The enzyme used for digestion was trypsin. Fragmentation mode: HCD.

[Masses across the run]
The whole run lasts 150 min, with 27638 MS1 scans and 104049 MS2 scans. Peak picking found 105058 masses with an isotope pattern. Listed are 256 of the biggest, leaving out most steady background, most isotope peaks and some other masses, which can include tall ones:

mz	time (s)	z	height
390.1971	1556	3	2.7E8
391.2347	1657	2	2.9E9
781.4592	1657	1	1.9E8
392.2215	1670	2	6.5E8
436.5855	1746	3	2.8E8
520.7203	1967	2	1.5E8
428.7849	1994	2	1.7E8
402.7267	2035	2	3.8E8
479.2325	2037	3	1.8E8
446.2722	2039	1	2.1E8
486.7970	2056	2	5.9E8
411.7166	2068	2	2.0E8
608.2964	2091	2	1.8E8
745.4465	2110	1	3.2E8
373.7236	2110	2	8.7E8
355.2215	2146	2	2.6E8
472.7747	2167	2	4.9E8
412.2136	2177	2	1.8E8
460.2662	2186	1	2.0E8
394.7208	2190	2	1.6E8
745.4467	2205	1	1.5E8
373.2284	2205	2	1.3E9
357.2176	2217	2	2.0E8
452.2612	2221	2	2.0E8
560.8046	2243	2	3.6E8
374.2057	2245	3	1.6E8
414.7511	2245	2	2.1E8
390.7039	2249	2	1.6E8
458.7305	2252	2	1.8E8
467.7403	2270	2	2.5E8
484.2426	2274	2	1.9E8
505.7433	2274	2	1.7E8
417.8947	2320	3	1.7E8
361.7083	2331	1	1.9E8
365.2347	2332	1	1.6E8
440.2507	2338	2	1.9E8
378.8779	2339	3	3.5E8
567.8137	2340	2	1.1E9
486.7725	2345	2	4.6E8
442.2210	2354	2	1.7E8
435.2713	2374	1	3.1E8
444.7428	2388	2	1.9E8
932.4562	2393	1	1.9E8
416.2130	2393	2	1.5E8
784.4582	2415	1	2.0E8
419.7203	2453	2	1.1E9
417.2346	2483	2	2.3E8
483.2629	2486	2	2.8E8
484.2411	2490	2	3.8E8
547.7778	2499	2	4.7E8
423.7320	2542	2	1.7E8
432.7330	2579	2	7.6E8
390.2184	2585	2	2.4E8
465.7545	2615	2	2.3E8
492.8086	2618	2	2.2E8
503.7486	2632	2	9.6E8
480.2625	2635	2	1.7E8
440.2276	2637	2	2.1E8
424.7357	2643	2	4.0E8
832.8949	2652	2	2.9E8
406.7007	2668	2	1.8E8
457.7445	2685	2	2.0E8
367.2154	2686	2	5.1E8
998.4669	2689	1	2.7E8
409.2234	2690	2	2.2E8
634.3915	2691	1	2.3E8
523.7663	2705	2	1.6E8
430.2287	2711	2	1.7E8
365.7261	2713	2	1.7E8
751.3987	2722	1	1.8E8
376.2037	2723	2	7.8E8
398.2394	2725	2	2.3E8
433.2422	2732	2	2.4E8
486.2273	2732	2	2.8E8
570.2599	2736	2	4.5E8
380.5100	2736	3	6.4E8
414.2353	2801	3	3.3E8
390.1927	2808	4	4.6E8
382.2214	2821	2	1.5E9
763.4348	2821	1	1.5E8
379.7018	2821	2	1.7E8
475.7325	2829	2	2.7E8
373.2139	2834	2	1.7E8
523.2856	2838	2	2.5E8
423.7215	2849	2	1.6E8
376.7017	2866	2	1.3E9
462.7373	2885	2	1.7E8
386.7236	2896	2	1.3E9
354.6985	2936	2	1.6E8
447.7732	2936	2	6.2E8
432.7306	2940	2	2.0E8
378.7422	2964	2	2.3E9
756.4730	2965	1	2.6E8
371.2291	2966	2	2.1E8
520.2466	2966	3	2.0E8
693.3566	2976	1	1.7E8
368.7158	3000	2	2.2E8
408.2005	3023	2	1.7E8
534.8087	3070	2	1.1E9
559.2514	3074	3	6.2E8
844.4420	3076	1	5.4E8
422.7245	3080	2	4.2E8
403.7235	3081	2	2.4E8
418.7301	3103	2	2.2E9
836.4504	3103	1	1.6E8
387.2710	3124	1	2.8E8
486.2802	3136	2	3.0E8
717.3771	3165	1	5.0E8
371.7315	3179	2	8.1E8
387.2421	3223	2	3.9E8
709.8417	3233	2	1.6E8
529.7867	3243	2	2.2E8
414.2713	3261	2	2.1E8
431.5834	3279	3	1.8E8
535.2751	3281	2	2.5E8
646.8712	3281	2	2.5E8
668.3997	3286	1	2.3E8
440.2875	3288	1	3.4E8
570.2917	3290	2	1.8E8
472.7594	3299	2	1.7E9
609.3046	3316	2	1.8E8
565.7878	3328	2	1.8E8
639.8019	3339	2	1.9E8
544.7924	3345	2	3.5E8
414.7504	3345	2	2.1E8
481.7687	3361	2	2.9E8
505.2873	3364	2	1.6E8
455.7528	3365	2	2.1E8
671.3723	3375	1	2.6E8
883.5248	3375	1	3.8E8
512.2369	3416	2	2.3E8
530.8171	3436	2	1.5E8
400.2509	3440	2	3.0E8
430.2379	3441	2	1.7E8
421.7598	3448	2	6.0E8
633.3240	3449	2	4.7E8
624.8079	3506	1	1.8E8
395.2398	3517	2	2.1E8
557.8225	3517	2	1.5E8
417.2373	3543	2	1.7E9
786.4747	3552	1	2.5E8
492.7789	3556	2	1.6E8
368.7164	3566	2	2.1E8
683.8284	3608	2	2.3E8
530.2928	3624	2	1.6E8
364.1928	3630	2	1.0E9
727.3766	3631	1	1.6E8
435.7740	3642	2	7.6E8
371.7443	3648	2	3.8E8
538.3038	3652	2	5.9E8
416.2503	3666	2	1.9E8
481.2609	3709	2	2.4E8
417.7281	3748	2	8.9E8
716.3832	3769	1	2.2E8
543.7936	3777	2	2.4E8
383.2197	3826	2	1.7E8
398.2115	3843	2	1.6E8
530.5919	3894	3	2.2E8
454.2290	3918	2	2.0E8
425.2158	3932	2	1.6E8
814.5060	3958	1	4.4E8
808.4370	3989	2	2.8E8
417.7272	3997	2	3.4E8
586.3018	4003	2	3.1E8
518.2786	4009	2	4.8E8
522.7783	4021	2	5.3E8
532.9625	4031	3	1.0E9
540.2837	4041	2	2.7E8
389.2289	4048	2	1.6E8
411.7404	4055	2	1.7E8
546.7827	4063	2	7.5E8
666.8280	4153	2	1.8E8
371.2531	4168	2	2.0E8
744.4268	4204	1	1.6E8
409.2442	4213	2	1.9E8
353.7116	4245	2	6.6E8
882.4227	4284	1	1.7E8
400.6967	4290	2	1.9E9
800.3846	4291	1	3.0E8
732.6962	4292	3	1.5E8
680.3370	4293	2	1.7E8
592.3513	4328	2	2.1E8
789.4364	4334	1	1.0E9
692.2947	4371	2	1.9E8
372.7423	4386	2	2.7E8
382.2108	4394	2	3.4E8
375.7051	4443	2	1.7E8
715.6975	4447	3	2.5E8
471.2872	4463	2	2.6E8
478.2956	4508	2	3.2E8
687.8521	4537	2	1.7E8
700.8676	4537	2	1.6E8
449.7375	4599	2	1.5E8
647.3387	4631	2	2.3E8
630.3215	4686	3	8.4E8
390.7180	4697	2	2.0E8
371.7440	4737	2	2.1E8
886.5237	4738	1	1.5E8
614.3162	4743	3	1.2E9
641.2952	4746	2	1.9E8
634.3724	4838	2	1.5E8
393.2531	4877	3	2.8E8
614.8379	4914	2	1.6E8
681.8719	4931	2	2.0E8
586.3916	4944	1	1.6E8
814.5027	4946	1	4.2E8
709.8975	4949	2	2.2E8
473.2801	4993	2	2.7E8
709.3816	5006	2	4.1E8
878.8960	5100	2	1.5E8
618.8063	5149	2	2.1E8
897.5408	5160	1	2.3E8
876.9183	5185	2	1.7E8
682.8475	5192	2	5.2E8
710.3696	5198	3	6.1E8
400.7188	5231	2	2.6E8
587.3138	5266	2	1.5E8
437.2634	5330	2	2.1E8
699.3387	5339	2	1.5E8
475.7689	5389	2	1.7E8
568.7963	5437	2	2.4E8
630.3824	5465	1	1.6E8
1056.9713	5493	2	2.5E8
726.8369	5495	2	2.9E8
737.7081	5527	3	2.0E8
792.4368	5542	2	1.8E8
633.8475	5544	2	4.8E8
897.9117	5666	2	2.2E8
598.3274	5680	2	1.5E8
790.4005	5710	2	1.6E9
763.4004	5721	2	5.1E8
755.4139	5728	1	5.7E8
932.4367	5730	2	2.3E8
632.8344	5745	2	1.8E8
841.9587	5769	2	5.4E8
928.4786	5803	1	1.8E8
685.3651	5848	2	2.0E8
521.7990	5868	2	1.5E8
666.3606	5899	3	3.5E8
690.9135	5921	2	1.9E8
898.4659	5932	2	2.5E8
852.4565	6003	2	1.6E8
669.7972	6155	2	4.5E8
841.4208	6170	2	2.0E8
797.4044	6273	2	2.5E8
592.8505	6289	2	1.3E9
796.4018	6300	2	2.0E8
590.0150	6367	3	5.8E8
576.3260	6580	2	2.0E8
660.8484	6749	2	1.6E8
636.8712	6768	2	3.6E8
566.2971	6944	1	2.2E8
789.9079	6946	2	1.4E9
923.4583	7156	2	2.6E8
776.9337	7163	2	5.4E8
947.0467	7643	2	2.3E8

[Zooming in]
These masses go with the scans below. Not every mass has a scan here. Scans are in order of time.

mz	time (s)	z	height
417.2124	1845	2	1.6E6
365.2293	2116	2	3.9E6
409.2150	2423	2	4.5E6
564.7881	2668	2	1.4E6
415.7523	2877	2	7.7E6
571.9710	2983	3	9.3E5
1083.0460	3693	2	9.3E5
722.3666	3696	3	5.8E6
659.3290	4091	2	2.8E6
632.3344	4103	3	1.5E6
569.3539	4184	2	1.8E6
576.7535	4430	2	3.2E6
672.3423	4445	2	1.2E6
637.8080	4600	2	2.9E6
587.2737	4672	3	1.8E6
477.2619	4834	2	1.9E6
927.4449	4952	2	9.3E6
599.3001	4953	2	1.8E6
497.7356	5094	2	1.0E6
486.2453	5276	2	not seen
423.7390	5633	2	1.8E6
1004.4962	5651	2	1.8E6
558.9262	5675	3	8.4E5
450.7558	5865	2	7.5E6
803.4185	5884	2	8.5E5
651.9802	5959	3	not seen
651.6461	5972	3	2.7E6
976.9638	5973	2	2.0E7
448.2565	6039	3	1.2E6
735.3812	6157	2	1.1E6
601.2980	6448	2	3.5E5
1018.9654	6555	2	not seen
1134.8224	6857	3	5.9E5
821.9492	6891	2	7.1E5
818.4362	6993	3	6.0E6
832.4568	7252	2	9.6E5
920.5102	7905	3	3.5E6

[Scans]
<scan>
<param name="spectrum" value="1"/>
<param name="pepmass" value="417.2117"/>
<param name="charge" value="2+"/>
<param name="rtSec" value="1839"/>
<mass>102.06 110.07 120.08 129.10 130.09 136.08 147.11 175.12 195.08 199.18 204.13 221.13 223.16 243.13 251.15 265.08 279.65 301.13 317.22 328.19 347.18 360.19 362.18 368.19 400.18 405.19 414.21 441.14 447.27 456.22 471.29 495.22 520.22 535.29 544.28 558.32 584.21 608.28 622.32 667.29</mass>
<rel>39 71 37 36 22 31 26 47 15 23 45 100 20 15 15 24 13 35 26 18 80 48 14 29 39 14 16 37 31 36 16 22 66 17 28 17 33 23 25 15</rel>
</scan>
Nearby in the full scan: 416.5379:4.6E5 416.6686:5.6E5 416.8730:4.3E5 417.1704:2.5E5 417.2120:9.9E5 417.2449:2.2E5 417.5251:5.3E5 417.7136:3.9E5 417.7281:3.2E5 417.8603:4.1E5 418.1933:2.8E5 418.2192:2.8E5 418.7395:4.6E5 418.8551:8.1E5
Ions assigned: 147.11 -> y1, 204.13 -> y2, 317.22 -> y3, 535.29 -> y5, 622.32 -> y6, 360.19 -> y7++, 129.10 -> y1-H2O, 130.09 -> y1-NH3, 471.29 -> y5-CH4SO, 328.19 -> y7-CH4SO++, 195.08 -> b2-NH3
Assignment: NPSAM(+15.99)LGK
Assignment confidence: almost certain, 99%

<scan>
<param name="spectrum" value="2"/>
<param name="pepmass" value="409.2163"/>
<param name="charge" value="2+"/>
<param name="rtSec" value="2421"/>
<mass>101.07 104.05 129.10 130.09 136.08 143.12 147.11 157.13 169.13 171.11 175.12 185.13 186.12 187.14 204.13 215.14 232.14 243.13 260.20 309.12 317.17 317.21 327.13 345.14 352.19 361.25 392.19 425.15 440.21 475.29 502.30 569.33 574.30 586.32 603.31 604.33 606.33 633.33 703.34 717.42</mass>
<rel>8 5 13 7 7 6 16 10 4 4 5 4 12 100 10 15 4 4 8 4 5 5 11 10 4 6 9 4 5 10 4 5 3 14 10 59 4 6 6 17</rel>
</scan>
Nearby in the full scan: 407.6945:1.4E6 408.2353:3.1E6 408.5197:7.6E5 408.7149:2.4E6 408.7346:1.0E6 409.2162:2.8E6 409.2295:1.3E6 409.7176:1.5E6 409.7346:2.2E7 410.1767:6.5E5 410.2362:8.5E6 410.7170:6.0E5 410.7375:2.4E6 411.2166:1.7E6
Against scan 1, the neutral mass is about 15.99 Da lighter. Shared peaks include that scan's y1 and y2. Moved by the same mass, divided by the ion's charge: scan 1's y6 to 606.33, y7++ to 352.19.
Ions assigned: 147.11 -> y1, 204.13 -> y2, 606.33 -> y6, 352.19 -> y7++, 129.10 -> y1-H2O, 130.09 -> y1-NH3, 186.12 -> y2-H2O, 104.05 -> M immonium
Assignment: NPSAMLGK
Assignment confidence: highly likely, 90%

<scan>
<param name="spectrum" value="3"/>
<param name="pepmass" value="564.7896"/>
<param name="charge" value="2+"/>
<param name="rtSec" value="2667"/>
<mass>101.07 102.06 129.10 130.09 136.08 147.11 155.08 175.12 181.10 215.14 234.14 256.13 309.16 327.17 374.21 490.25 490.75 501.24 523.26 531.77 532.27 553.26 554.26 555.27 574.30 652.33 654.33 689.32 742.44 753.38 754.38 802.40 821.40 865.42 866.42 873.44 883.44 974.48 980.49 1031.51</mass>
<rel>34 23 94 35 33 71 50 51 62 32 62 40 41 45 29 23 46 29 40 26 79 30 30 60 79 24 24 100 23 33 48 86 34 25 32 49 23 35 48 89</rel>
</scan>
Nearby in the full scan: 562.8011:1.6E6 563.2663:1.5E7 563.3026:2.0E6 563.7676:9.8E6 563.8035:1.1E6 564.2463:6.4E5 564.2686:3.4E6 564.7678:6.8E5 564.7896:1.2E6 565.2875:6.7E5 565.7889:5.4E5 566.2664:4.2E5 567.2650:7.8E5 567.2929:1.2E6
Ions assigned: 175.12 -> y1, 374.21 -> y4, 574.30 -> y6, 689.32 -> y7, 802.40 -> y8, 873.44 -> y9, 974.48 -> y10, 1031.51 -> y11, 155.08 -> b2, 256.13 -> b3, 327.17 -> b4, 309.16 -> b4-H2O, 102.06 -> E immonium
Assignment: PGTALDAEGAAR
Assignment confidence: almost certain, 99%

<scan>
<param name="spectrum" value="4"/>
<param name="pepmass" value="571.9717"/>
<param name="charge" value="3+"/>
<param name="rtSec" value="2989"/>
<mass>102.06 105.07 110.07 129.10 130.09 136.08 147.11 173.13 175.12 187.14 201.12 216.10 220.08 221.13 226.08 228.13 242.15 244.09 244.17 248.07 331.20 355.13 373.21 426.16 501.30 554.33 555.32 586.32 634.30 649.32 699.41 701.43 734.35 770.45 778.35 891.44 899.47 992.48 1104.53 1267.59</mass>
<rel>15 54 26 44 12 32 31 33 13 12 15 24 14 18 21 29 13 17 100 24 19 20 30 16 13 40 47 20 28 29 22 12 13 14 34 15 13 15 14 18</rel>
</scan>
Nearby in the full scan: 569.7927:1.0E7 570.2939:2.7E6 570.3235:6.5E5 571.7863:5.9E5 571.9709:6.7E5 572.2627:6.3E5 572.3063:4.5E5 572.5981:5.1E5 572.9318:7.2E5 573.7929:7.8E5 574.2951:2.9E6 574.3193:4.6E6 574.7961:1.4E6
Ions assigned: 147.11 -> y1, 649.32 -> y6, 778.35 -> y7, 891.44 -> y8, 992.48 -> y9, 228.13 -> b2, 554.33 -> b5, 129.10 -> y1-H2O, 130.09 -> y1-NH3, 102.06 -> E immonium
Assignment: VQKPTPATLENTATDK
Assignment confidence: highly likely, 90%
Probably co-isolated: SC(+57.02)SIYENC(+57.02)SIKPEK (3+), giving 248.07 -> b2, 373.21 -> y3, 501.30 -> y4, 1104.53 -> y9, 1267.59 -> y10

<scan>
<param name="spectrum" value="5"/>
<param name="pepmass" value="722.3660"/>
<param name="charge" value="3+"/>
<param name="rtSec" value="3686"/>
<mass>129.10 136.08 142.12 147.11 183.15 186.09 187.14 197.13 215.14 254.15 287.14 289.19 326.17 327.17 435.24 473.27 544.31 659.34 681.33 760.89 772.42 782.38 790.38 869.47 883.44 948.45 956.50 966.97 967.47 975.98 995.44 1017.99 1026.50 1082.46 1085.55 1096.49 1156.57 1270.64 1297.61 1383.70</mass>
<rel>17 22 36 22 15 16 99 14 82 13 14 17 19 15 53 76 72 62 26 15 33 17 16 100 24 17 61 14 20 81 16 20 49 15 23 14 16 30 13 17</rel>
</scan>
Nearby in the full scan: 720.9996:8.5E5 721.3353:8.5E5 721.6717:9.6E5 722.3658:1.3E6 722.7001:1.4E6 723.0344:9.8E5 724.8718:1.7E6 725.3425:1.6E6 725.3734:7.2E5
Ions assigned: 147.11 -> y1, 289.19 -> y3, 473.27 -> y5, 544.31 -> y6, 659.34 -> y7, 772.42 -> y8, 869.47 -> y9, 435.24 -> y9++, 956.50 -> y10, 1085.55 -> y11, 1270.64 -> y13, 1383.70 -> y14, 760.89 -> y15++, 883.44 -> y18++, 975.98 -> y20++, 1026.50 -> y21++, 215.14 -> b2, 782.38 -> b8, 129.10 -> y1-H2O, 966.97 -> y20-H2O++, 967.47 -> y20-NH3++, 1017.99 -> y21-NH3++, 197.13 -> b2-H2O, 254.15 -> b3-H2O, 187.14 -> a2, 186.09 -> int(GQ), 287.14 -> int(TGQ), 326.17 -> int(PLD), 327.17 -> int(APSA)
Assignment: ITGQASSHLNAESPLDAPSAAK
Assignment confidence: almost certain, 99%

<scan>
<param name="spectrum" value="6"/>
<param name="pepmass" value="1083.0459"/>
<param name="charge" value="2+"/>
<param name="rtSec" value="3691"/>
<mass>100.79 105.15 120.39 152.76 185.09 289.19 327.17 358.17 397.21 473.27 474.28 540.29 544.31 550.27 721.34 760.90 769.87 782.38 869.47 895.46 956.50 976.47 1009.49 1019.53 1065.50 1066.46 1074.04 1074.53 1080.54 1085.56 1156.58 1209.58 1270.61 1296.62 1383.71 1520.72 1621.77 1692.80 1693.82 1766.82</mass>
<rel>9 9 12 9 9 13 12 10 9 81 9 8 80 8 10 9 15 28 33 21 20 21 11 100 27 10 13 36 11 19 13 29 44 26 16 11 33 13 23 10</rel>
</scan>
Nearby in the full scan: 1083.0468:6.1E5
The same neutral mass as scan 5, in a different charge state and at about the same time. Recurring here: scan 5's y5, y6, y9, y10, y11, y13, y14 and y15++.
Ions assigned: 289.19 -> y3, 473.27 -> y5, 544.31 -> y6, 869.47 -> y9, 956.50 -> y10, 1085.56 -> y11, 1156.58 -> y12, 1270.61 -> y13, 1383.71 -> y14, 760.90 -> y15++, 782.38 -> b8, 895.46 -> b9, 1009.49 -> b10, 1080.54 -> b11, 1209.58 -> b12, 1296.62 -> b13, 1621.77 -> b16, 1692.80 -> b17, 1074.04 -> p-H2O++, 1074.53 -> p-NH3++, 185.09 -> int(SP), 327.17 -> int(APSA), 358.17 -> int(TGQA), 397.21 -> int(PLDA)
Assignment: ITGQASSHLNAESPLDAPSAAK
Assignment confidence: highly likely, 90%

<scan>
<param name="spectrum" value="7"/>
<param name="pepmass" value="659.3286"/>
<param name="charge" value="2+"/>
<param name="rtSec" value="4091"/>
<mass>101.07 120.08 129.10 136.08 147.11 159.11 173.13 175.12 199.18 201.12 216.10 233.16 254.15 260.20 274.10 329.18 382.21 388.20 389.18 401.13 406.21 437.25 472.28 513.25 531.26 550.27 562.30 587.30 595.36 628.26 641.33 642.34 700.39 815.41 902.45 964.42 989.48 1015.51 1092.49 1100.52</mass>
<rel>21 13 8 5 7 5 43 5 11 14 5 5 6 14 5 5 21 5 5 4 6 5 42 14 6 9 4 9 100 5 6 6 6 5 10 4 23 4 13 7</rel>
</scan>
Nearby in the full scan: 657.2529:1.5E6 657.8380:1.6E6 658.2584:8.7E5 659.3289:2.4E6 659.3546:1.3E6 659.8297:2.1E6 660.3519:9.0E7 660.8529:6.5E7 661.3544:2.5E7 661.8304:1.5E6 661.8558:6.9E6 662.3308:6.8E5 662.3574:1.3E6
Ions assigned: 147.11 -> y1, 260.20 -> y2, 472.28 -> y4, 587.30 -> y5, 700.39 -> y6, 815.41 -> y7, 902.45 -> y8, 989.48 -> y9, 201.12 -> b2, 329.18 -> b3, 129.10 -> y1-H2O, 1100.52 -> y10-NH3, 550.27 -> y10-H2O++, 173.13 -> a2, 101.07 -> Q immonium
Assignment: SLQSSDIDPDLK
Assignment confidence: almost certain, 99%

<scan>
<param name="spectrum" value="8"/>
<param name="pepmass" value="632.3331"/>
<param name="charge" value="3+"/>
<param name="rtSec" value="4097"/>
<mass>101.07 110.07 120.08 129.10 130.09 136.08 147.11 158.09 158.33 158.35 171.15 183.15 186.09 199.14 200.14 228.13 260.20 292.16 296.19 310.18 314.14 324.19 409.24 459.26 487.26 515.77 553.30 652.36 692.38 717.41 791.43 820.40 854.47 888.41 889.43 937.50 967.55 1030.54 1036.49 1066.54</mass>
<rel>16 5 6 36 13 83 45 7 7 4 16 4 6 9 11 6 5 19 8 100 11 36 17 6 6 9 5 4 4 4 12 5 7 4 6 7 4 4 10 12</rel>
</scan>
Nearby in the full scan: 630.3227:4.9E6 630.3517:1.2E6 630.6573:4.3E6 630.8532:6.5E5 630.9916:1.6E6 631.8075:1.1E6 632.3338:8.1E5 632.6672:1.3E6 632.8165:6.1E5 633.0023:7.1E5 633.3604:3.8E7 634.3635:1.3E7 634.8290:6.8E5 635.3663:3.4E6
Ions assigned: 147.11 -> y1, 260.20 -> y2, 717.41 -> y6, 854.47 -> y7, 967.55 -> y8, 692.38 -> y12++, 791.43 -> y14++, 186.09 -> b2, 314.14 -> b3, 129.10 -> y1-H2O, 130.09 -> y1-NH3, 158.09 -> a2, 101.07 -> Q immonium, 110.07 -> H immonium
Assignment: NAQPTSSLEIHTEQVIK
Assignment confidence: almost certain, 99%

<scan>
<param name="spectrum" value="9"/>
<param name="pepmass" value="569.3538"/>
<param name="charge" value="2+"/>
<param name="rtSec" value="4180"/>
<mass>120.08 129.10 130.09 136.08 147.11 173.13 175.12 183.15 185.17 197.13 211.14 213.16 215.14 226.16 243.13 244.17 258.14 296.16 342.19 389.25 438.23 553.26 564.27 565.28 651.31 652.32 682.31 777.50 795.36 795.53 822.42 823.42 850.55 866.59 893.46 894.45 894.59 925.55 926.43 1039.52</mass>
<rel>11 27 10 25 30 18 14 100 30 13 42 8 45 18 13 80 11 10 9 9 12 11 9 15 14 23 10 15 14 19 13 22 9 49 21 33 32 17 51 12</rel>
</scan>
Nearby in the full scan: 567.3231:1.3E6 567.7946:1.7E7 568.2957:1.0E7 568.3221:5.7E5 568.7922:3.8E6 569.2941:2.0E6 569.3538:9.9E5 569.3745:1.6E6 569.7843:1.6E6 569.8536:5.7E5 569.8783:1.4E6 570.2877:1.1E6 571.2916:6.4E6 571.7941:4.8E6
Ions assigned: 147.11 -> y1, 925.55 -> y9, 213.16 -> b2, 129.10 -> y1-H2O, 130.09 -> y1-NH3, 185.17 -> a2
Assignment: IVNAVNPVAIK
Assignment confidence: less likely, 30%

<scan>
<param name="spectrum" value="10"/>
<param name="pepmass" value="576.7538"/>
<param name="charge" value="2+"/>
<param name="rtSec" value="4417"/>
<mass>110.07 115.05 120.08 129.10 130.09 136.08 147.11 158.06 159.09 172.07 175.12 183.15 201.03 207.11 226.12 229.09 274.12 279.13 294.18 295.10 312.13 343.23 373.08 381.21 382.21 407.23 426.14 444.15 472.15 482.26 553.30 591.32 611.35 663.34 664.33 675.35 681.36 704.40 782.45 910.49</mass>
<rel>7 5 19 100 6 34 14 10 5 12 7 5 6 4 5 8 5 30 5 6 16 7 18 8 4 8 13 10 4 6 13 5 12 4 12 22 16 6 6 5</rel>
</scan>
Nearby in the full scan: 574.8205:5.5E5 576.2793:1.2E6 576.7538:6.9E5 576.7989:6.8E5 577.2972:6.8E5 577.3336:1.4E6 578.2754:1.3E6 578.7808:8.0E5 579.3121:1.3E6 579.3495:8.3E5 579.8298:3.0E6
Ions assigned: 147.11 -> y1, 294.18 -> y2, 381.21 -> y3, 482.26 -> y4, 553.30 -> y5, 681.36 -> y6, 201.03 -> b2, 373.08 -> b4, 472.15 -> b5, 129.10 -> y1-H2O, 130.09 -> y1-NH3, 663.34 -> y6-H2O, 664.33 -> y6-NH3, 444.15 -> a5, 120.08 -> F immonium
Assignment: C(+39.99)GDGVQATSFK
Assignment confidence: more likely than not, 75%

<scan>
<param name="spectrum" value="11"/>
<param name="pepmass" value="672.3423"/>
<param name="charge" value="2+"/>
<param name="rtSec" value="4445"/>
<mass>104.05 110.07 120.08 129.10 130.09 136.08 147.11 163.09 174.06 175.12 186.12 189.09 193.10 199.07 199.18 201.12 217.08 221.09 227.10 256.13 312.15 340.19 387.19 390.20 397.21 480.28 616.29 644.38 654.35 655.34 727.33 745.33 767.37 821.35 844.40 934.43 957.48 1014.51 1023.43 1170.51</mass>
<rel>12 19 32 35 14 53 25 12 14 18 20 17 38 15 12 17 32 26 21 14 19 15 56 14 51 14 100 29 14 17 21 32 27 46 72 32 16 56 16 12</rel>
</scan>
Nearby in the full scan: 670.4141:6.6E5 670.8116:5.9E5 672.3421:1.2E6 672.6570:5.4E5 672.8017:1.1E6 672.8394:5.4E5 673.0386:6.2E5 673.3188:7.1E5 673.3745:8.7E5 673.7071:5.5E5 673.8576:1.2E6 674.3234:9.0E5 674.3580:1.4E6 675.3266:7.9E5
Ions assigned: 147.11 -> y1, 390.20 -> y3, 616.29 -> y5, 745.33 -> y6, 844.40 -> y7, 957.48 -> y8, 1014.51 -> y9, 217.08 -> b2, 387.19 -> b4, 129.10 -> y1-H2O, 130.09 -> y1-NH3, 727.33 -> y6-H2O, 199.07 -> b2-H2O, 312.15 -> b3-H2O, 189.09 -> a2, 227.10 -> int(EP)
Assignment: DTLGIVEPENEK
Assignment confidence: almost certain, 99%

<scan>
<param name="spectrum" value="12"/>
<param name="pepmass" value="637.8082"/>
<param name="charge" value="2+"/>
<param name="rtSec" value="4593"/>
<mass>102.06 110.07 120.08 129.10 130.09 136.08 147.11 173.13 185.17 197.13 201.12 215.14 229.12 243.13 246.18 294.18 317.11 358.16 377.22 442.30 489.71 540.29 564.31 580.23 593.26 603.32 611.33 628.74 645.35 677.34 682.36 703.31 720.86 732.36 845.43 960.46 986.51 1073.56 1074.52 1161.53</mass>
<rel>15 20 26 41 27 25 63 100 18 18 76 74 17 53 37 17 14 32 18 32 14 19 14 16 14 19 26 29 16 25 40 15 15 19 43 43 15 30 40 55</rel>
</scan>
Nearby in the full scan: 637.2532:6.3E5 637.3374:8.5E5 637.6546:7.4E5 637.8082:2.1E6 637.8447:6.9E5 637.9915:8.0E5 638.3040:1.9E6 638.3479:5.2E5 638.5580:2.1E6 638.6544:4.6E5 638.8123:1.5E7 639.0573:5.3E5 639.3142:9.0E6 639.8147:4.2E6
Ions assigned: 147.11 -> y1, 246.18 -> y2, 377.22 -> y3, 540.29 -> y4, 611.33 -> y5, 682.36 -> y6, 845.43 -> y7, 960.46 -> y8, 1074.52 -> y9, 1161.53 -> y10, 201.12 -> b2, 593.26 -> b5, 129.10 -> y1-H2O, 130.09 -> y1-NH3, 173.13 -> a2, 317.11 -> int(SND), 136.08 -> Y immonium
Assignment: ISNDYAAYMVK
Assignment confidence: almost certain, 99%

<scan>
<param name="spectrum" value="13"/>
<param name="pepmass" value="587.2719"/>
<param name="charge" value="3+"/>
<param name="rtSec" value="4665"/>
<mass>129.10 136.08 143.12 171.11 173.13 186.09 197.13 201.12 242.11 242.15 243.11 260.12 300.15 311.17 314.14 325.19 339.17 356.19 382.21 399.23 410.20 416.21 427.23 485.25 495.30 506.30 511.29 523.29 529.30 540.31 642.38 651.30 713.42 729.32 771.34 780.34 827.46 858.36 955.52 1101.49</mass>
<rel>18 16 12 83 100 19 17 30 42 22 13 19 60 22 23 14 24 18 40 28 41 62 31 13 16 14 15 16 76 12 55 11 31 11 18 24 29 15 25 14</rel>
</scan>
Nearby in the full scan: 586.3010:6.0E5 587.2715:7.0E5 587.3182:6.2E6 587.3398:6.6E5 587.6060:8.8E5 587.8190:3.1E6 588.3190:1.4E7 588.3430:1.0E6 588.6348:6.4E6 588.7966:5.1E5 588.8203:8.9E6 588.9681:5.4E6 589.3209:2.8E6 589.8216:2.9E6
Ions assigned: 485.25 -> y3, 729.32 -> y5, 858.36 -> y6, 1101.49 -> y8, 651.30 -> y10++, 780.34 -> y12++, 201.12 -> b2, 771.34 -> y12-H2O++, 173.13 -> a2, 136.08 -> Y immonium
Assignment: TVEESLDKEEDYFR
Assignment confidence: highly likely, 90%

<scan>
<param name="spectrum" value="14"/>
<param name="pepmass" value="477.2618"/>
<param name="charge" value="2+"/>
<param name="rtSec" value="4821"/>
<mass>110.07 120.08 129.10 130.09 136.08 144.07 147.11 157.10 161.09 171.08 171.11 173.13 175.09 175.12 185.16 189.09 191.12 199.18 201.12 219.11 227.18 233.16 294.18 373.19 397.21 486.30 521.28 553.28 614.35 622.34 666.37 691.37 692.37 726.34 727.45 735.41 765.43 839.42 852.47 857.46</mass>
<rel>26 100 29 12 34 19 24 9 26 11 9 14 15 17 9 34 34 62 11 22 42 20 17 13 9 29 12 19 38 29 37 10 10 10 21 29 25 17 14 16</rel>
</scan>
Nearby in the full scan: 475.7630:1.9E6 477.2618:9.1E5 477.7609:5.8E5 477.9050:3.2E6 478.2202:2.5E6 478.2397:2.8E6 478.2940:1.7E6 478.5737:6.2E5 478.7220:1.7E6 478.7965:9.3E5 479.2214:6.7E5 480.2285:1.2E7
Ions assigned: 147.11 -> y1, 294.18 -> y2, 553.28 -> y4, 666.37 -> y5, 765.43 -> y6, 852.47 -> y7, 189.09 -> b2, 129.10 -> y1-H2O, 130.09 -> y1-NH3, 171.08 -> b2-H2O, 161.09 -> a2, 373.19 -> int(VLC(+57.02)), 120.08 -> F immonium
Assignment: TSVLC(+57.02)VFK
Assignment confidence: almost certain, 99%

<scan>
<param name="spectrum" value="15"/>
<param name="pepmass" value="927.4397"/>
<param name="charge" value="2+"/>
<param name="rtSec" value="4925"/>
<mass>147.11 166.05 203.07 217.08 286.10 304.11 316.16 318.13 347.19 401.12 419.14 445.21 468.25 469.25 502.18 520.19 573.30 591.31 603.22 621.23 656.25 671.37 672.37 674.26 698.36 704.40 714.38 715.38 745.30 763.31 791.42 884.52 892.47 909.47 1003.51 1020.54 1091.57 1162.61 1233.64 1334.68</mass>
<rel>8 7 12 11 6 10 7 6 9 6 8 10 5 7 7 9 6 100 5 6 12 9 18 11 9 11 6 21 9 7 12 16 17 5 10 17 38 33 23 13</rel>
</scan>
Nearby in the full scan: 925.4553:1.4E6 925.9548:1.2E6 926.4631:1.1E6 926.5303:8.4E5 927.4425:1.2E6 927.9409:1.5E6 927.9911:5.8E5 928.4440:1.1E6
Ions assigned: 147.11 -> y1, 347.19 -> y3, 591.31 -> y5, 704.40 -> y6, 791.42 -> y7, 892.47 -> y8, 1020.54 -> y9, 1091.57 -> y10, 1162.61 -> y11, 1233.64 -> y12, 1334.68 -> y13, 203.07 -> b2, 304.11 -> b3, 419.14 -> b4, 520.19 -> b5, 621.23 -> b6, 763.31 -> b8, 573.30 -> y5-H2O, 1003.51 -> y9-NH3, 286.10 -> b3-H2O, 401.12 -> b4-H2O, 502.18 -> b5-H2O, 603.22 -> b6-H2O, 674.26 -> b7-H2O, 745.30 -> b8-H2O, 217.08 -> int(DT), 316.16 -> int(PFA), 318.13 -> int(TDT), 445.21 -> int(PFAE)
Assignment: SDTDTTAAAQTSLPFAEK
Assignment confidence: almost certain, 99%

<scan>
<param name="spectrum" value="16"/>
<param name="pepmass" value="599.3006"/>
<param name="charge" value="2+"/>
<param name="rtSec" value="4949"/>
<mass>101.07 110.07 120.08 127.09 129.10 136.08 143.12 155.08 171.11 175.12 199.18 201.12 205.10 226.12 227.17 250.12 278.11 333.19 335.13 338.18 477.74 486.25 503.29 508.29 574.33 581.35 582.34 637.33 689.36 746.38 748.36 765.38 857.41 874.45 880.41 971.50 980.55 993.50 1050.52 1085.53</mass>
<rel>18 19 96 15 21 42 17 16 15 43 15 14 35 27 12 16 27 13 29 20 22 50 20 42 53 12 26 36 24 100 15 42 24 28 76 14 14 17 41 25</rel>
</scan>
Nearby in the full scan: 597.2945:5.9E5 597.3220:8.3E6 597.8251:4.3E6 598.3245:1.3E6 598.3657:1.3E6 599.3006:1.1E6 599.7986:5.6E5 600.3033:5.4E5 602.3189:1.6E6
Ions assigned: 175.12 -> y1, 338.18 -> y2, 508.29 -> y4, 637.33 -> y5, 765.38 -> y6, 880.41 -> y7, 993.50 -> y8, 1050.52 -> y9, 205.10 -> b2, 748.36 -> y6-NH3, 143.12 -> int(GL-CO), 171.11 -> int(GL), 101.07 -> Q immonium, 120.08 -> F immonium, 136.08 -> Y immonium
Assignment: FGLDQEGIYR
Assignment confidence: almost certain, 99%

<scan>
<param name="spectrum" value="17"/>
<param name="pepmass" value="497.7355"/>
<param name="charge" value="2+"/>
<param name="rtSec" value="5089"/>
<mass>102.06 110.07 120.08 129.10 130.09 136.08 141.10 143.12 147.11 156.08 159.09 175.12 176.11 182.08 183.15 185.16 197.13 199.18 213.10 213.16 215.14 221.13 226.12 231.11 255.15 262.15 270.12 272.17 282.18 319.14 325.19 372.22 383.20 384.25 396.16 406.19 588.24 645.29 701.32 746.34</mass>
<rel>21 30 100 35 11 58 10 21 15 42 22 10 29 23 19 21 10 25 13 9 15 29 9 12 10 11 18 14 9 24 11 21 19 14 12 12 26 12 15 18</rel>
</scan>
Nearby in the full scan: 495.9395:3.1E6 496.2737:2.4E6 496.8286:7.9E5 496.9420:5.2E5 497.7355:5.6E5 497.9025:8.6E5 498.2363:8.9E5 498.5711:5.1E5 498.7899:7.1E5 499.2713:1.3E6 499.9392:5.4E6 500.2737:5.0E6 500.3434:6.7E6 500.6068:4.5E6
Ions assigned: 156.08 -> y1, 213.10 -> y2, 270.12 -> y3, 383.20 -> y4, 645.29 -> y6, 746.34 -> y7, 231.11 -> b2-H2O, 221.13 -> a2, 110.07 -> H immonium, 120.08 -> F immonium
Assignment: FTTFDLGGH
Assignment confidence: almost certain, 99%

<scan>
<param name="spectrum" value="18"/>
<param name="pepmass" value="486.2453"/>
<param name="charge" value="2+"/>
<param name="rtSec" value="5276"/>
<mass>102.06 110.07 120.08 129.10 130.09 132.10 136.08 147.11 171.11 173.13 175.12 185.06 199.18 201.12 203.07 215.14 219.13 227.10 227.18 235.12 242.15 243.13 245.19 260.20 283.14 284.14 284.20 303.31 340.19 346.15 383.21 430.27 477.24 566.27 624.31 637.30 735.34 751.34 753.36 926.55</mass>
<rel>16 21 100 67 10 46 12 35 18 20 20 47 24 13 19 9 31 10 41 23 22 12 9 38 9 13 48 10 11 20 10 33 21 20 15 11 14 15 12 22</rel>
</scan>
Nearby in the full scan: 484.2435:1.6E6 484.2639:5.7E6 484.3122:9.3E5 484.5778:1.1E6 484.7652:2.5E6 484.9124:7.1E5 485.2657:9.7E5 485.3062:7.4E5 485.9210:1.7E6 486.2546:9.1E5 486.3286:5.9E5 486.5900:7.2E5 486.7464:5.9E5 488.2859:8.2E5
Ions assigned: 132.10 -> y1, 219.13 -> y2, 235.12 -> b2, 477.24 -> b4, 624.31 -> b5, 753.36 -> b6, 201.12 -> y2-H2O, 346.15 -> b3-H2O, 735.34 -> b6-H2O, 340.19 -> int(PEL), 102.06 -> E immonium, 110.07 -> H immonium, 120.08 -> F immonium
Assignment: HPELFESL
Assignment confidence: almost certain, 99%

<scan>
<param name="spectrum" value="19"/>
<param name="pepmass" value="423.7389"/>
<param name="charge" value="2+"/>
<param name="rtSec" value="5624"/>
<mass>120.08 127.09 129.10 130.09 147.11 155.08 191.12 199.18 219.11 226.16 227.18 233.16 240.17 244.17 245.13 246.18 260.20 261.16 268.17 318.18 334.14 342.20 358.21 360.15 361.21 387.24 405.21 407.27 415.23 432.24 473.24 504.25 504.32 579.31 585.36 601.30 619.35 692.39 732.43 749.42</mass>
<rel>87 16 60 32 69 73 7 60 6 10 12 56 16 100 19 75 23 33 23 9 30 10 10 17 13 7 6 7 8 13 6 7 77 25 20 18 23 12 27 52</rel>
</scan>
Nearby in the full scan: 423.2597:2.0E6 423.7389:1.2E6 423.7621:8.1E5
Ions assigned: 147.11 -> y1, 246.18 -> y2, 361.21 -> y3, 432.24 -> y4, 579.31 -> y5, 692.39 -> y6, 749.42 -> y7, 155.08 -> b2, 268.17 -> b3, 415.23 -> b4, 601.30 -> b6, 129.10 -> y1-H2O, 130.09 -> y1-NH3, 127.09 -> a2, 240.17 -> a3, 387.24 -> a4, 191.12 -> int(FA-CO), 219.11 -> int(FA), 233.16 -> int(IF-CO), 261.16 -> int(IF), 318.18 -> int(GIF), 334.14 -> int(FAD), 120.08 -> F immonium
Assignment: PGIFADVK
Assignment confidence: almost certain, 99%

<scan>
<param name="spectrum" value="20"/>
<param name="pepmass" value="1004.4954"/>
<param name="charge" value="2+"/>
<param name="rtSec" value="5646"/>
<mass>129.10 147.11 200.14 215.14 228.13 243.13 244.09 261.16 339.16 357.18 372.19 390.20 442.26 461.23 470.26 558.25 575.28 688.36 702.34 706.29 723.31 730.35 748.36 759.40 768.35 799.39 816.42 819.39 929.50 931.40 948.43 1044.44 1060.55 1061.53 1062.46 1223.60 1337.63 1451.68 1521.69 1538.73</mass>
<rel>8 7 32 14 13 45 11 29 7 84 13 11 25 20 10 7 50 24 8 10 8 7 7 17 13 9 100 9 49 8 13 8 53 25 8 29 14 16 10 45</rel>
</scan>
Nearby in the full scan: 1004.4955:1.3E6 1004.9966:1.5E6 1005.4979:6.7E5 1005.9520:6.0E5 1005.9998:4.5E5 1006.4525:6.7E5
Ions assigned: 147.11 -> y1, 261.16 -> y2, 390.20 -> y3, 461.23 -> y4, 575.28 -> y5, 688.36 -> y6, 759.40 -> y7, 816.42 -> y8, 929.50 -> y9, 1060.55 -> y10, 1223.60 -> y11, 1337.63 -> y12, 1451.68 -> y13, 1538.73 -> y14, 243.13 -> b2, 357.18 -> b3, 470.26 -> b4, 948.43 -> b8, 129.10 -> y1-H2O, 372.19 -> y3-H2O, 558.25 -> y5-NH3, 799.39 -> y8-NH3, 1521.69 -> y14-NH3, 339.16 -> b3-H2O, 768.35 -> b7-NH3, 931.40 -> b8-NH3, 1062.46 -> b9-NH3, 215.14 -> a2, 442.26 -> a4, 200.14 -> int(NI-CO), 228.13 -> int(NI), 244.09 -> int(EN)
Assignment: LENISNNYMIGAINAENK
Assignment confidence: almost certain, 99%

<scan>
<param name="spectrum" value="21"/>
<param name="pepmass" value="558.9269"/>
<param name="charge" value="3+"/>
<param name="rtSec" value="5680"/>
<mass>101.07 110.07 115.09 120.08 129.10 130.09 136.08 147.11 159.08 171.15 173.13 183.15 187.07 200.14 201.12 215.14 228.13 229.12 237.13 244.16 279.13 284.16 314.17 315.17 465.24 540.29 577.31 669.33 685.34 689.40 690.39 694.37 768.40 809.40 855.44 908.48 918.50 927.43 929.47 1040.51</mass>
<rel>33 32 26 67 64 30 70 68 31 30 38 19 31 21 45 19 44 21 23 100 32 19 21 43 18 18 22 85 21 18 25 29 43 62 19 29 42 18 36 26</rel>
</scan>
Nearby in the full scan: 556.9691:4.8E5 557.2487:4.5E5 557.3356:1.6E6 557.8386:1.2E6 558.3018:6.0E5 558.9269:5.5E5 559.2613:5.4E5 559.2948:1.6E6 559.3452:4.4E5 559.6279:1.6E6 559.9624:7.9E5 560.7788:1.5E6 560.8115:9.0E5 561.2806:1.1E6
Ions assigned: 147.11 -> y1, 685.34 -> y5, 929.47 -> y7, 465.24 -> y7++, 129.10 -> y1-H2O, 130.09 -> y1-NH3, 1040.51 -> y8-NH3, 101.07 -> Q immonium, 120.08 -> F immonium, 136.08 -> Y immonium
Assignment: TAQDDSQPFFEYVK
Assignment confidence: about even, 60%

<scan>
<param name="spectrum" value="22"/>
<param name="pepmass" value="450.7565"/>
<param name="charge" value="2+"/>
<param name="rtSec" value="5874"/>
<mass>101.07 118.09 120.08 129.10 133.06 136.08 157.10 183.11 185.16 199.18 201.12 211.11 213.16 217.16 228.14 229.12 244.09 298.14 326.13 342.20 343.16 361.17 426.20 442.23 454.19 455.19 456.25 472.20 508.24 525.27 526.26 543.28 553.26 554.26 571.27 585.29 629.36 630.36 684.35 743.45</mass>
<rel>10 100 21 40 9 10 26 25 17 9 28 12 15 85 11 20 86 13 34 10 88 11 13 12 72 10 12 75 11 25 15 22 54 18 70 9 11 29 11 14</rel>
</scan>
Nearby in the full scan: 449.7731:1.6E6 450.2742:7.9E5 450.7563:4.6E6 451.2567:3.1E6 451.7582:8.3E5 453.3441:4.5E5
Ions assigned: 118.09 -> y1, 217.16 -> y2, 229.12 -> b2, 472.20 -> b4, 571.27 -> b5, 684.35 -> b6, 211.11 -> b2-H2O, 326.13 -> b3-H2O, 454.19 -> b4-H2O, 553.26 -> b5-H2O, 201.12 -> a2, 543.28 -> a5, 185.16 -> int(VI-CO), 213.16 -> int(VI), 228.14 -> int(QV), 244.09 -> int(DQ), 343.16 -> int(VDQ), 442.23 -> int(VDQV), 456.25 -> int(DQVI), 101.07 -> Q immonium
Assignment: EVDQVIVV
Assignment confidence: almost certain, 99%

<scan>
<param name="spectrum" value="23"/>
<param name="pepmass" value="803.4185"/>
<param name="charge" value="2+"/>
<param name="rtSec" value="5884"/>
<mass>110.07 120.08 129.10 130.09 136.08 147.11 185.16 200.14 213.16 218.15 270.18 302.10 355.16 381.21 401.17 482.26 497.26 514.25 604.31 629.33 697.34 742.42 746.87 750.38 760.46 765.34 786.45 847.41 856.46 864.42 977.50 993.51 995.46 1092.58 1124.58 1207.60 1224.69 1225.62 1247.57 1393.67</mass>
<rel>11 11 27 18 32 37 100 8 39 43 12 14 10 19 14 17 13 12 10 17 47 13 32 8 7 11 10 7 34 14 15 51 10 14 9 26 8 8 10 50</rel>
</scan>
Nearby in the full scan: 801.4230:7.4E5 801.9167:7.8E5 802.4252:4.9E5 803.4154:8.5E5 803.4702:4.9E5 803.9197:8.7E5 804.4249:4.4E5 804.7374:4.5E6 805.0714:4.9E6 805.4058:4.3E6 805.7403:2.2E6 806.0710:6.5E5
Ions assigned: 147.11 -> y1, 218.15 -> y2, 381.21 -> y3, 482.26 -> y4, 629.33 -> y5, 742.42 -> y6, 856.46 -> y7, 993.51 -> y8, 497.26 -> y8++, 1092.58 -> y9, 1207.60 -> y10, 604.31 -> y10++, 1393.67 -> y12, 697.34 -> y12++, 746.87 -> y13++, 213.16 -> b2, 270.18 -> b3, 514.25 -> b5, 750.38 -> b7, 864.42 -> b8, 977.50 -> b9, 1124.58 -> b10, 1225.62 -> b11, 129.10 -> y1-H2O, 130.09 -> y1-NH3, 200.14 -> y2-H2O, 185.16 -> a2, 302.10 -> int(GED), 401.17 -> int(VGED), 110.07 -> H immonium, 120.08 -> F immonium, 136.08 -> Y immonium
Assignment: IVGEDVHNLFTYAK
Assignment confidence: almost certain, 99%

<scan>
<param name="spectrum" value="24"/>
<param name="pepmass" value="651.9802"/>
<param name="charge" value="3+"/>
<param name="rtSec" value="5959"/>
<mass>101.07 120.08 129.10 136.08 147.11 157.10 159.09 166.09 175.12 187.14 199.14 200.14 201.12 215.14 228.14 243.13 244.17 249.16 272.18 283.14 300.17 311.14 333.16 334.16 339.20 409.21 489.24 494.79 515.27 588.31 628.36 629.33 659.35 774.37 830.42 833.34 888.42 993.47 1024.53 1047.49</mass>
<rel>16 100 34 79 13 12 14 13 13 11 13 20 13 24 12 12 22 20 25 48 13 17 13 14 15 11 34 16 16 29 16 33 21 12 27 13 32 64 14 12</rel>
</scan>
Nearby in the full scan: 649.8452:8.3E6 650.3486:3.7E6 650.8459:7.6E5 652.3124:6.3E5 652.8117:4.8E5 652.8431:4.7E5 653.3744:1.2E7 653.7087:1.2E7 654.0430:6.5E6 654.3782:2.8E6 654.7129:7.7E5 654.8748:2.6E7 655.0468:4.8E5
Ions assigned: 175.12 -> y1, 489.24 -> y4, 588.31 -> y5, 659.35 -> y6, 774.37 -> y7, 888.42 -> y8, 1047.49 -> b10-H2O, 101.07 -> Q immonium, 136.08 -> Y immonium
Assignment: GEYETAISTLNDAVEQGR at M+1
Assignment confidence: highly likely, 90%

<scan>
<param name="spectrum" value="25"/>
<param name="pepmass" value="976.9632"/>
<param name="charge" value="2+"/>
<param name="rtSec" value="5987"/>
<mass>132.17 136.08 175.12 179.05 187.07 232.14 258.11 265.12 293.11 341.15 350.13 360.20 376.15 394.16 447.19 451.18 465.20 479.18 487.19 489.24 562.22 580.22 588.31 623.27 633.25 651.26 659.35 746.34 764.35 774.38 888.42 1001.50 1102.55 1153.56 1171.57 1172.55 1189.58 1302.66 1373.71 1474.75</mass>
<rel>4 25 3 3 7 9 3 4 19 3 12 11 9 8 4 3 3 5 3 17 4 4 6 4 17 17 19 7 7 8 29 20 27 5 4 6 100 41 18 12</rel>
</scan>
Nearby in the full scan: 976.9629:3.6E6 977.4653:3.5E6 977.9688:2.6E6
Ions assigned: 175.12 -> y1, 232.14 -> y2, 360.20 -> y3, 489.24 -> y4, 588.31 -> y5, 659.35 -> y6, 774.38 -> y7, 888.42 -> y8, 1001.50 -> y9, 1102.55 -> y10, 1189.58 -> y11, 1302.66 -> y12, 1373.71 -> y13, 1474.75 -> y14, 187.07 -> b2, 350.13 -> b3, 479.18 -> b4, 580.22 -> b5, 651.26 -> b6, 764.35 -> b7, 1171.57 -> y11-H2O, 1172.55 -> y11-NH3, 562.22 -> b5-H2O, 633.25 -> b6-H2O, 746.34 -> b7-H2O, 451.18 -> a4, 623.27 -> a6, 258.11 -> int(EQ), 265.12 -> int(EY-CO), 293.11 -> int(EY), 376.15 -> int(YET-H2O), 394.16 -> int(YET), 465.20 -> int(YETA), 136.08 -> Y immonium
Assignment: GEYETAISTLNDAVEQGR
Assignment confidence: almost certain, 99%

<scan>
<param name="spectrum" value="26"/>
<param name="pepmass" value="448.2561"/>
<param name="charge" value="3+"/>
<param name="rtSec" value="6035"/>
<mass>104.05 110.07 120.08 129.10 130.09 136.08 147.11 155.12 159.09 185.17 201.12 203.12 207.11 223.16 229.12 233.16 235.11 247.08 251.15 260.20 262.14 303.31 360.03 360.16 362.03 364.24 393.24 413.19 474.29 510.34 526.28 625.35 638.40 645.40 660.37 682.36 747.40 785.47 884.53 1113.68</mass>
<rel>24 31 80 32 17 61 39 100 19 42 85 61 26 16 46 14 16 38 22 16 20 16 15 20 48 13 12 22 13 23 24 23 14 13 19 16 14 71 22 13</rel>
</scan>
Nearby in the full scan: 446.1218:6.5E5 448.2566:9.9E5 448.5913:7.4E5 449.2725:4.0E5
Ions assigned: 147.11 -> y1, 260.20 -> y2, 510.34 -> y4, 638.40 -> y5, 785.47 -> y6, 393.24 -> y6++, 884.53 -> y7, 129.10 -> y1-H2O, 130.09 -> y1-NH3, 203.12 -> a2, 360.16 -> int(MDL), 364.24 -> int(HIL), 413.19 -> int(FQH), 526.28 -> int(FQHI), 104.05 -> M immonium, 110.07 -> H immonium, 120.08 -> F immonium
Assignment: VMDLVFQHILK
Assignment confidence: almost certain, 99%

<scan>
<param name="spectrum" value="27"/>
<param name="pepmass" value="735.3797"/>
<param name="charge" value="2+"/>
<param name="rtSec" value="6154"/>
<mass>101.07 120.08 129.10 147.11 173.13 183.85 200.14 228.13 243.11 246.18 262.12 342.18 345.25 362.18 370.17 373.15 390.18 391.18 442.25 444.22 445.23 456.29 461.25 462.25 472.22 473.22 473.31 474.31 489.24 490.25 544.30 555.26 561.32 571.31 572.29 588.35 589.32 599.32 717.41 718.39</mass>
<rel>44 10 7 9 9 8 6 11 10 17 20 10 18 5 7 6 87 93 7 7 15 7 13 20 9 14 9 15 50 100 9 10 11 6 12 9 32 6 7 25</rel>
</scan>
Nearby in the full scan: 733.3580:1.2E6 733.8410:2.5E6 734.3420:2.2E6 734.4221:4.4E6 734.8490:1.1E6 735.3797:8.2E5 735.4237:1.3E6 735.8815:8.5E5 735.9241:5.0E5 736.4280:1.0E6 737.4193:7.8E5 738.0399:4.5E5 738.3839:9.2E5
Ions assigned: 147.11 -> y1, 129.10 -> y1-H2O, 173.13 -> a2, 120.08 -> F immonium
Assignment: TVDPYLTFELSGK
Assignment confidence: about even, 60%

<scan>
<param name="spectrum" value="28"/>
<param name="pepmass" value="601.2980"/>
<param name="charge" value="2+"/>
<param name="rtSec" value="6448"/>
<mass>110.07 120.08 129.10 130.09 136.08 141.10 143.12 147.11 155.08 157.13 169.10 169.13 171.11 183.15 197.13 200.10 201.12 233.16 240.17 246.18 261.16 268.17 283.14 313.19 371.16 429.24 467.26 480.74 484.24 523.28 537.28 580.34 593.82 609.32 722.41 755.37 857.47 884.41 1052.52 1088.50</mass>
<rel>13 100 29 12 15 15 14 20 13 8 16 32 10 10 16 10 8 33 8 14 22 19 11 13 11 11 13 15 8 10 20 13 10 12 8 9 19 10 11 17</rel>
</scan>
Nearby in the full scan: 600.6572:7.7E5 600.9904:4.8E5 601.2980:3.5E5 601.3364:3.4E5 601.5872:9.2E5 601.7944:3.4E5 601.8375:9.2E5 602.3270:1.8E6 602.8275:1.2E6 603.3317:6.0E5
Ions assigned: 147.11 -> y1, 261.16 -> y2, 755.37 -> y6, 884.41 -> y7, 1088.50 -> y9, 171.11 -> b2, 129.10 -> y1-H2O, 130.09 -> y1-NH3, 143.12 -> a2, 120.08 -> F immonium
Assignment: IGFEEFFANK
Assignment confidence: almost certain, 99%

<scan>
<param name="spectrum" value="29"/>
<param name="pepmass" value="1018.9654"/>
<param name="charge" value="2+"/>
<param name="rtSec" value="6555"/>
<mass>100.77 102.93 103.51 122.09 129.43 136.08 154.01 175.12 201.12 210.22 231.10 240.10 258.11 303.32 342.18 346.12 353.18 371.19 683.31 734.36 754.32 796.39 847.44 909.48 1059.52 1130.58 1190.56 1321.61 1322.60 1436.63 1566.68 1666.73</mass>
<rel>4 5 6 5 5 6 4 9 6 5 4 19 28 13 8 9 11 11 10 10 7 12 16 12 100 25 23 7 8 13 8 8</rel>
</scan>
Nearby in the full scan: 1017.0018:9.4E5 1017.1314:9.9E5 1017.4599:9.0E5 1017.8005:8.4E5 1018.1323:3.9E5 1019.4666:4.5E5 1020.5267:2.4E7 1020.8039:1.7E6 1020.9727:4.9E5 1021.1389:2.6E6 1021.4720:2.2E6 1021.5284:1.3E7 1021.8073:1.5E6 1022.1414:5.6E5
Ions assigned: 175.12 -> y1, 734.36 -> y6, 847.44 -> y7, 1059.52 -> y9, 1190.56 -> y10, 1321.61 -> y11, 1436.63 -> y12, 1666.73 -> y14, 258.11 -> b2, 371.19 -> b3, 240.10 -> b2-H2O, 353.18 -> b3-H2O, 342.18 -> int(INN), 346.12 -> int(TED)
Assignment: EQLTEDMMPDINNSMLR
Assignment confidence: highly likely, 90%

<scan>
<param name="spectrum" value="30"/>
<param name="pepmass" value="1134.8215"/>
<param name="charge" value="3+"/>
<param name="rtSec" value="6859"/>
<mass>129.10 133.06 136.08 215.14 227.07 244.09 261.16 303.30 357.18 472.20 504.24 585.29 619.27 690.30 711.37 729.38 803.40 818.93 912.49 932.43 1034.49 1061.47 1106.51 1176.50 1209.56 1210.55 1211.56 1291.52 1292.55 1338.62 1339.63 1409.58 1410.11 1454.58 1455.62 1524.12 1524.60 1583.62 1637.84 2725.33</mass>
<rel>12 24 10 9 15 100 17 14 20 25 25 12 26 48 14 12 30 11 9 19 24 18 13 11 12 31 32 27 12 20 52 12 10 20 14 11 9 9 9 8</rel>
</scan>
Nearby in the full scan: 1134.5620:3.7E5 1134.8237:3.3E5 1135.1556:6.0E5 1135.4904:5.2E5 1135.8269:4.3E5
Ions assigned: 261.16 -> y3, 504.24 -> y5, 619.27 -> y6, 690.30 -> y7, 803.40 -> y8, 932.43 -> y9, 1061.47 -> y10, 1176.50 -> y11, 1291.52 -> y12, 1454.58 -> y13, 1583.62 -> y14, 1409.58 -> y24++, 244.09 -> b2, 357.18 -> b3, 472.20 -> b4, 585.29 -> b5, 129.10 -> y1-H2O, 227.07 -> b2-NH3, 136.08 -> Y immonium
Assignment: DQLDIDDDLKEYNLEEYDDEEIADNEGGK
Assignment confidence: almost certain, 99%

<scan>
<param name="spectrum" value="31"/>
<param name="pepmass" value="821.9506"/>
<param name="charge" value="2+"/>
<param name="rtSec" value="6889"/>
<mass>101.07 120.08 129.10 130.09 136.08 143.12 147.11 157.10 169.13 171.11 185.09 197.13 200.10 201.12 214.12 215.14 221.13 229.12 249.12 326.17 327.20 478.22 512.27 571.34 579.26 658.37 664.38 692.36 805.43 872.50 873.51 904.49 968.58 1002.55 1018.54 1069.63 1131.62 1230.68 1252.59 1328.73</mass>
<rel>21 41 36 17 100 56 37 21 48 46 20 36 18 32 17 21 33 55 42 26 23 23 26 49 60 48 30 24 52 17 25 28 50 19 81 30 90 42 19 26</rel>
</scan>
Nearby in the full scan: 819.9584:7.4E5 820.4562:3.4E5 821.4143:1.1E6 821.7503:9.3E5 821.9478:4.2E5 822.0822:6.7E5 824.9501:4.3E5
Ions assigned: 147.11 -> y1, 478.22 -> y4, 579.26 -> y5, 692.36 -> y6, 805.43 -> y7, 904.49 -> y8, 1018.54 -> y9, 1131.62 -> y10, 1230.68 -> y11, 664.38 -> y12++, 229.12 -> b2, 512.27 -> b5, 129.10 -> y1-H2O, 130.09 -> y1-NH3, 201.12 -> a2, 157.10 -> int(SP-CO), 169.13 -> int(PV-CO), 185.09 -> int(SP), 197.13 -> int(PV), 214.12 -> int(NV), 215.14 -> int(IT), 327.20 -> int(VLN)
Assignment: LDSPVLNVLITSEDK
Assignment confidence: almost certain, 99%

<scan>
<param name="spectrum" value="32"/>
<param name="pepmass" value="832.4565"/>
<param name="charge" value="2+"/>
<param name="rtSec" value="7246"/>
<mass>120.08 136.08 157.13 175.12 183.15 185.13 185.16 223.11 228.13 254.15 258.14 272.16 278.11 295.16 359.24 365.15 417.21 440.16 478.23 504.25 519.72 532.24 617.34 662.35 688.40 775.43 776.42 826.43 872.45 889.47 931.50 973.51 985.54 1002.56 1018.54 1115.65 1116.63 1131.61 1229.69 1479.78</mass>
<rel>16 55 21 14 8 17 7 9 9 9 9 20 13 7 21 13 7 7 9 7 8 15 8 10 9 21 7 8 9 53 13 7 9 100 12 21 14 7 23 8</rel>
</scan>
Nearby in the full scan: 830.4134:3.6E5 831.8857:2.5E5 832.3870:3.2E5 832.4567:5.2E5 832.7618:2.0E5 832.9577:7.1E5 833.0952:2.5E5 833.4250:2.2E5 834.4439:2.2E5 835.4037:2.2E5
Ions assigned: 175.12 -> y1, 359.24 -> y3, 688.40 -> y6, 1002.56 -> y9, 1115.65 -> y10, 1229.69 -> y11, 1479.78 -> y13, 185.13 -> b2, 272.16 -> b3, 662.35 -> b6, 775.43 -> b7, 889.47 -> b8, 985.54 -> y9-NH3, 254.15 -> b3-H2O, 417.21 -> b4-H2O, 532.24 -> b5-NH3, 872.45 -> b8-NH3, 157.13 -> a2, 228.13 -> int(NI), 278.11 -> int(YN), 365.15 -> int(SYN), 478.23 -> int(LSYN), 136.08 -> Y immonium
Assignment: ALSYNIINSTIDALR
Assignment confidence: almost certain, 99%

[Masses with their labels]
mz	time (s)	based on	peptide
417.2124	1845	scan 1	NPSAM(+15.99)LGK
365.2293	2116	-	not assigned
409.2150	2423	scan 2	NPSAMLGK
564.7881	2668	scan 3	PGTALDAEGAAR
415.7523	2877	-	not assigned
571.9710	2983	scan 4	VQKPTPATLENTATDK
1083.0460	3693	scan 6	ITGQASSHLNAESPLDAPSAAK
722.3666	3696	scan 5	ITGQASSHLNAESPLDAPSAAK
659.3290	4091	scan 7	SLQSSDIDPDLK
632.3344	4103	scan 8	NAQPTSSLEIHTEQVIK
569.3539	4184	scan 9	IVNAVNPVAIK (only a guess)
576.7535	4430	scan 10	C(+39.99)GDGVQATSFK (uncertain)
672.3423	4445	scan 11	DTLGIVEPENEK
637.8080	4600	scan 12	ISNDYAAYMVK
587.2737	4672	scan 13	TVEESLDKEEDYFR
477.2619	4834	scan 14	TSVLC(+57.02)VFK
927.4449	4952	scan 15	SDTDTTAAAQTSLPFAEK
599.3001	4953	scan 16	FGLDQEGIYR
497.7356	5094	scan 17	FTTFDLGGH
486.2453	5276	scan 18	HPELFESL
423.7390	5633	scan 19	PGIFADVK
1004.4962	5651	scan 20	LENISNNYMIGAINAENK
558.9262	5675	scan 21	TAQDDSQPFFEYVK (uncertain)
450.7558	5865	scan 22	EVDQVIVV
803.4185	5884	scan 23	IVGEDVHNLFTYAK
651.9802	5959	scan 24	GEYETAISTLNDAVEQGR at M+1
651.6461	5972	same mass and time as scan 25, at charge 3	GEYETAISTLNDAVEQGR
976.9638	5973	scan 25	GEYETAISTLNDAVEQGR
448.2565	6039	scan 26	VMDLVFQHILK
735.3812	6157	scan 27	TVDPYLTFELSGK (uncertain)
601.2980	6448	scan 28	IGFEEFFANK
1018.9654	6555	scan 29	EQLTEDMMPDINNSMLR
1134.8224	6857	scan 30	DQLDIDDDLKEYNLEEYDDEEIADNEGGK
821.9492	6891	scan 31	LDSPVLNVLITSEDK
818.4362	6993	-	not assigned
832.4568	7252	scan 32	ALSYNIINSTIDALR
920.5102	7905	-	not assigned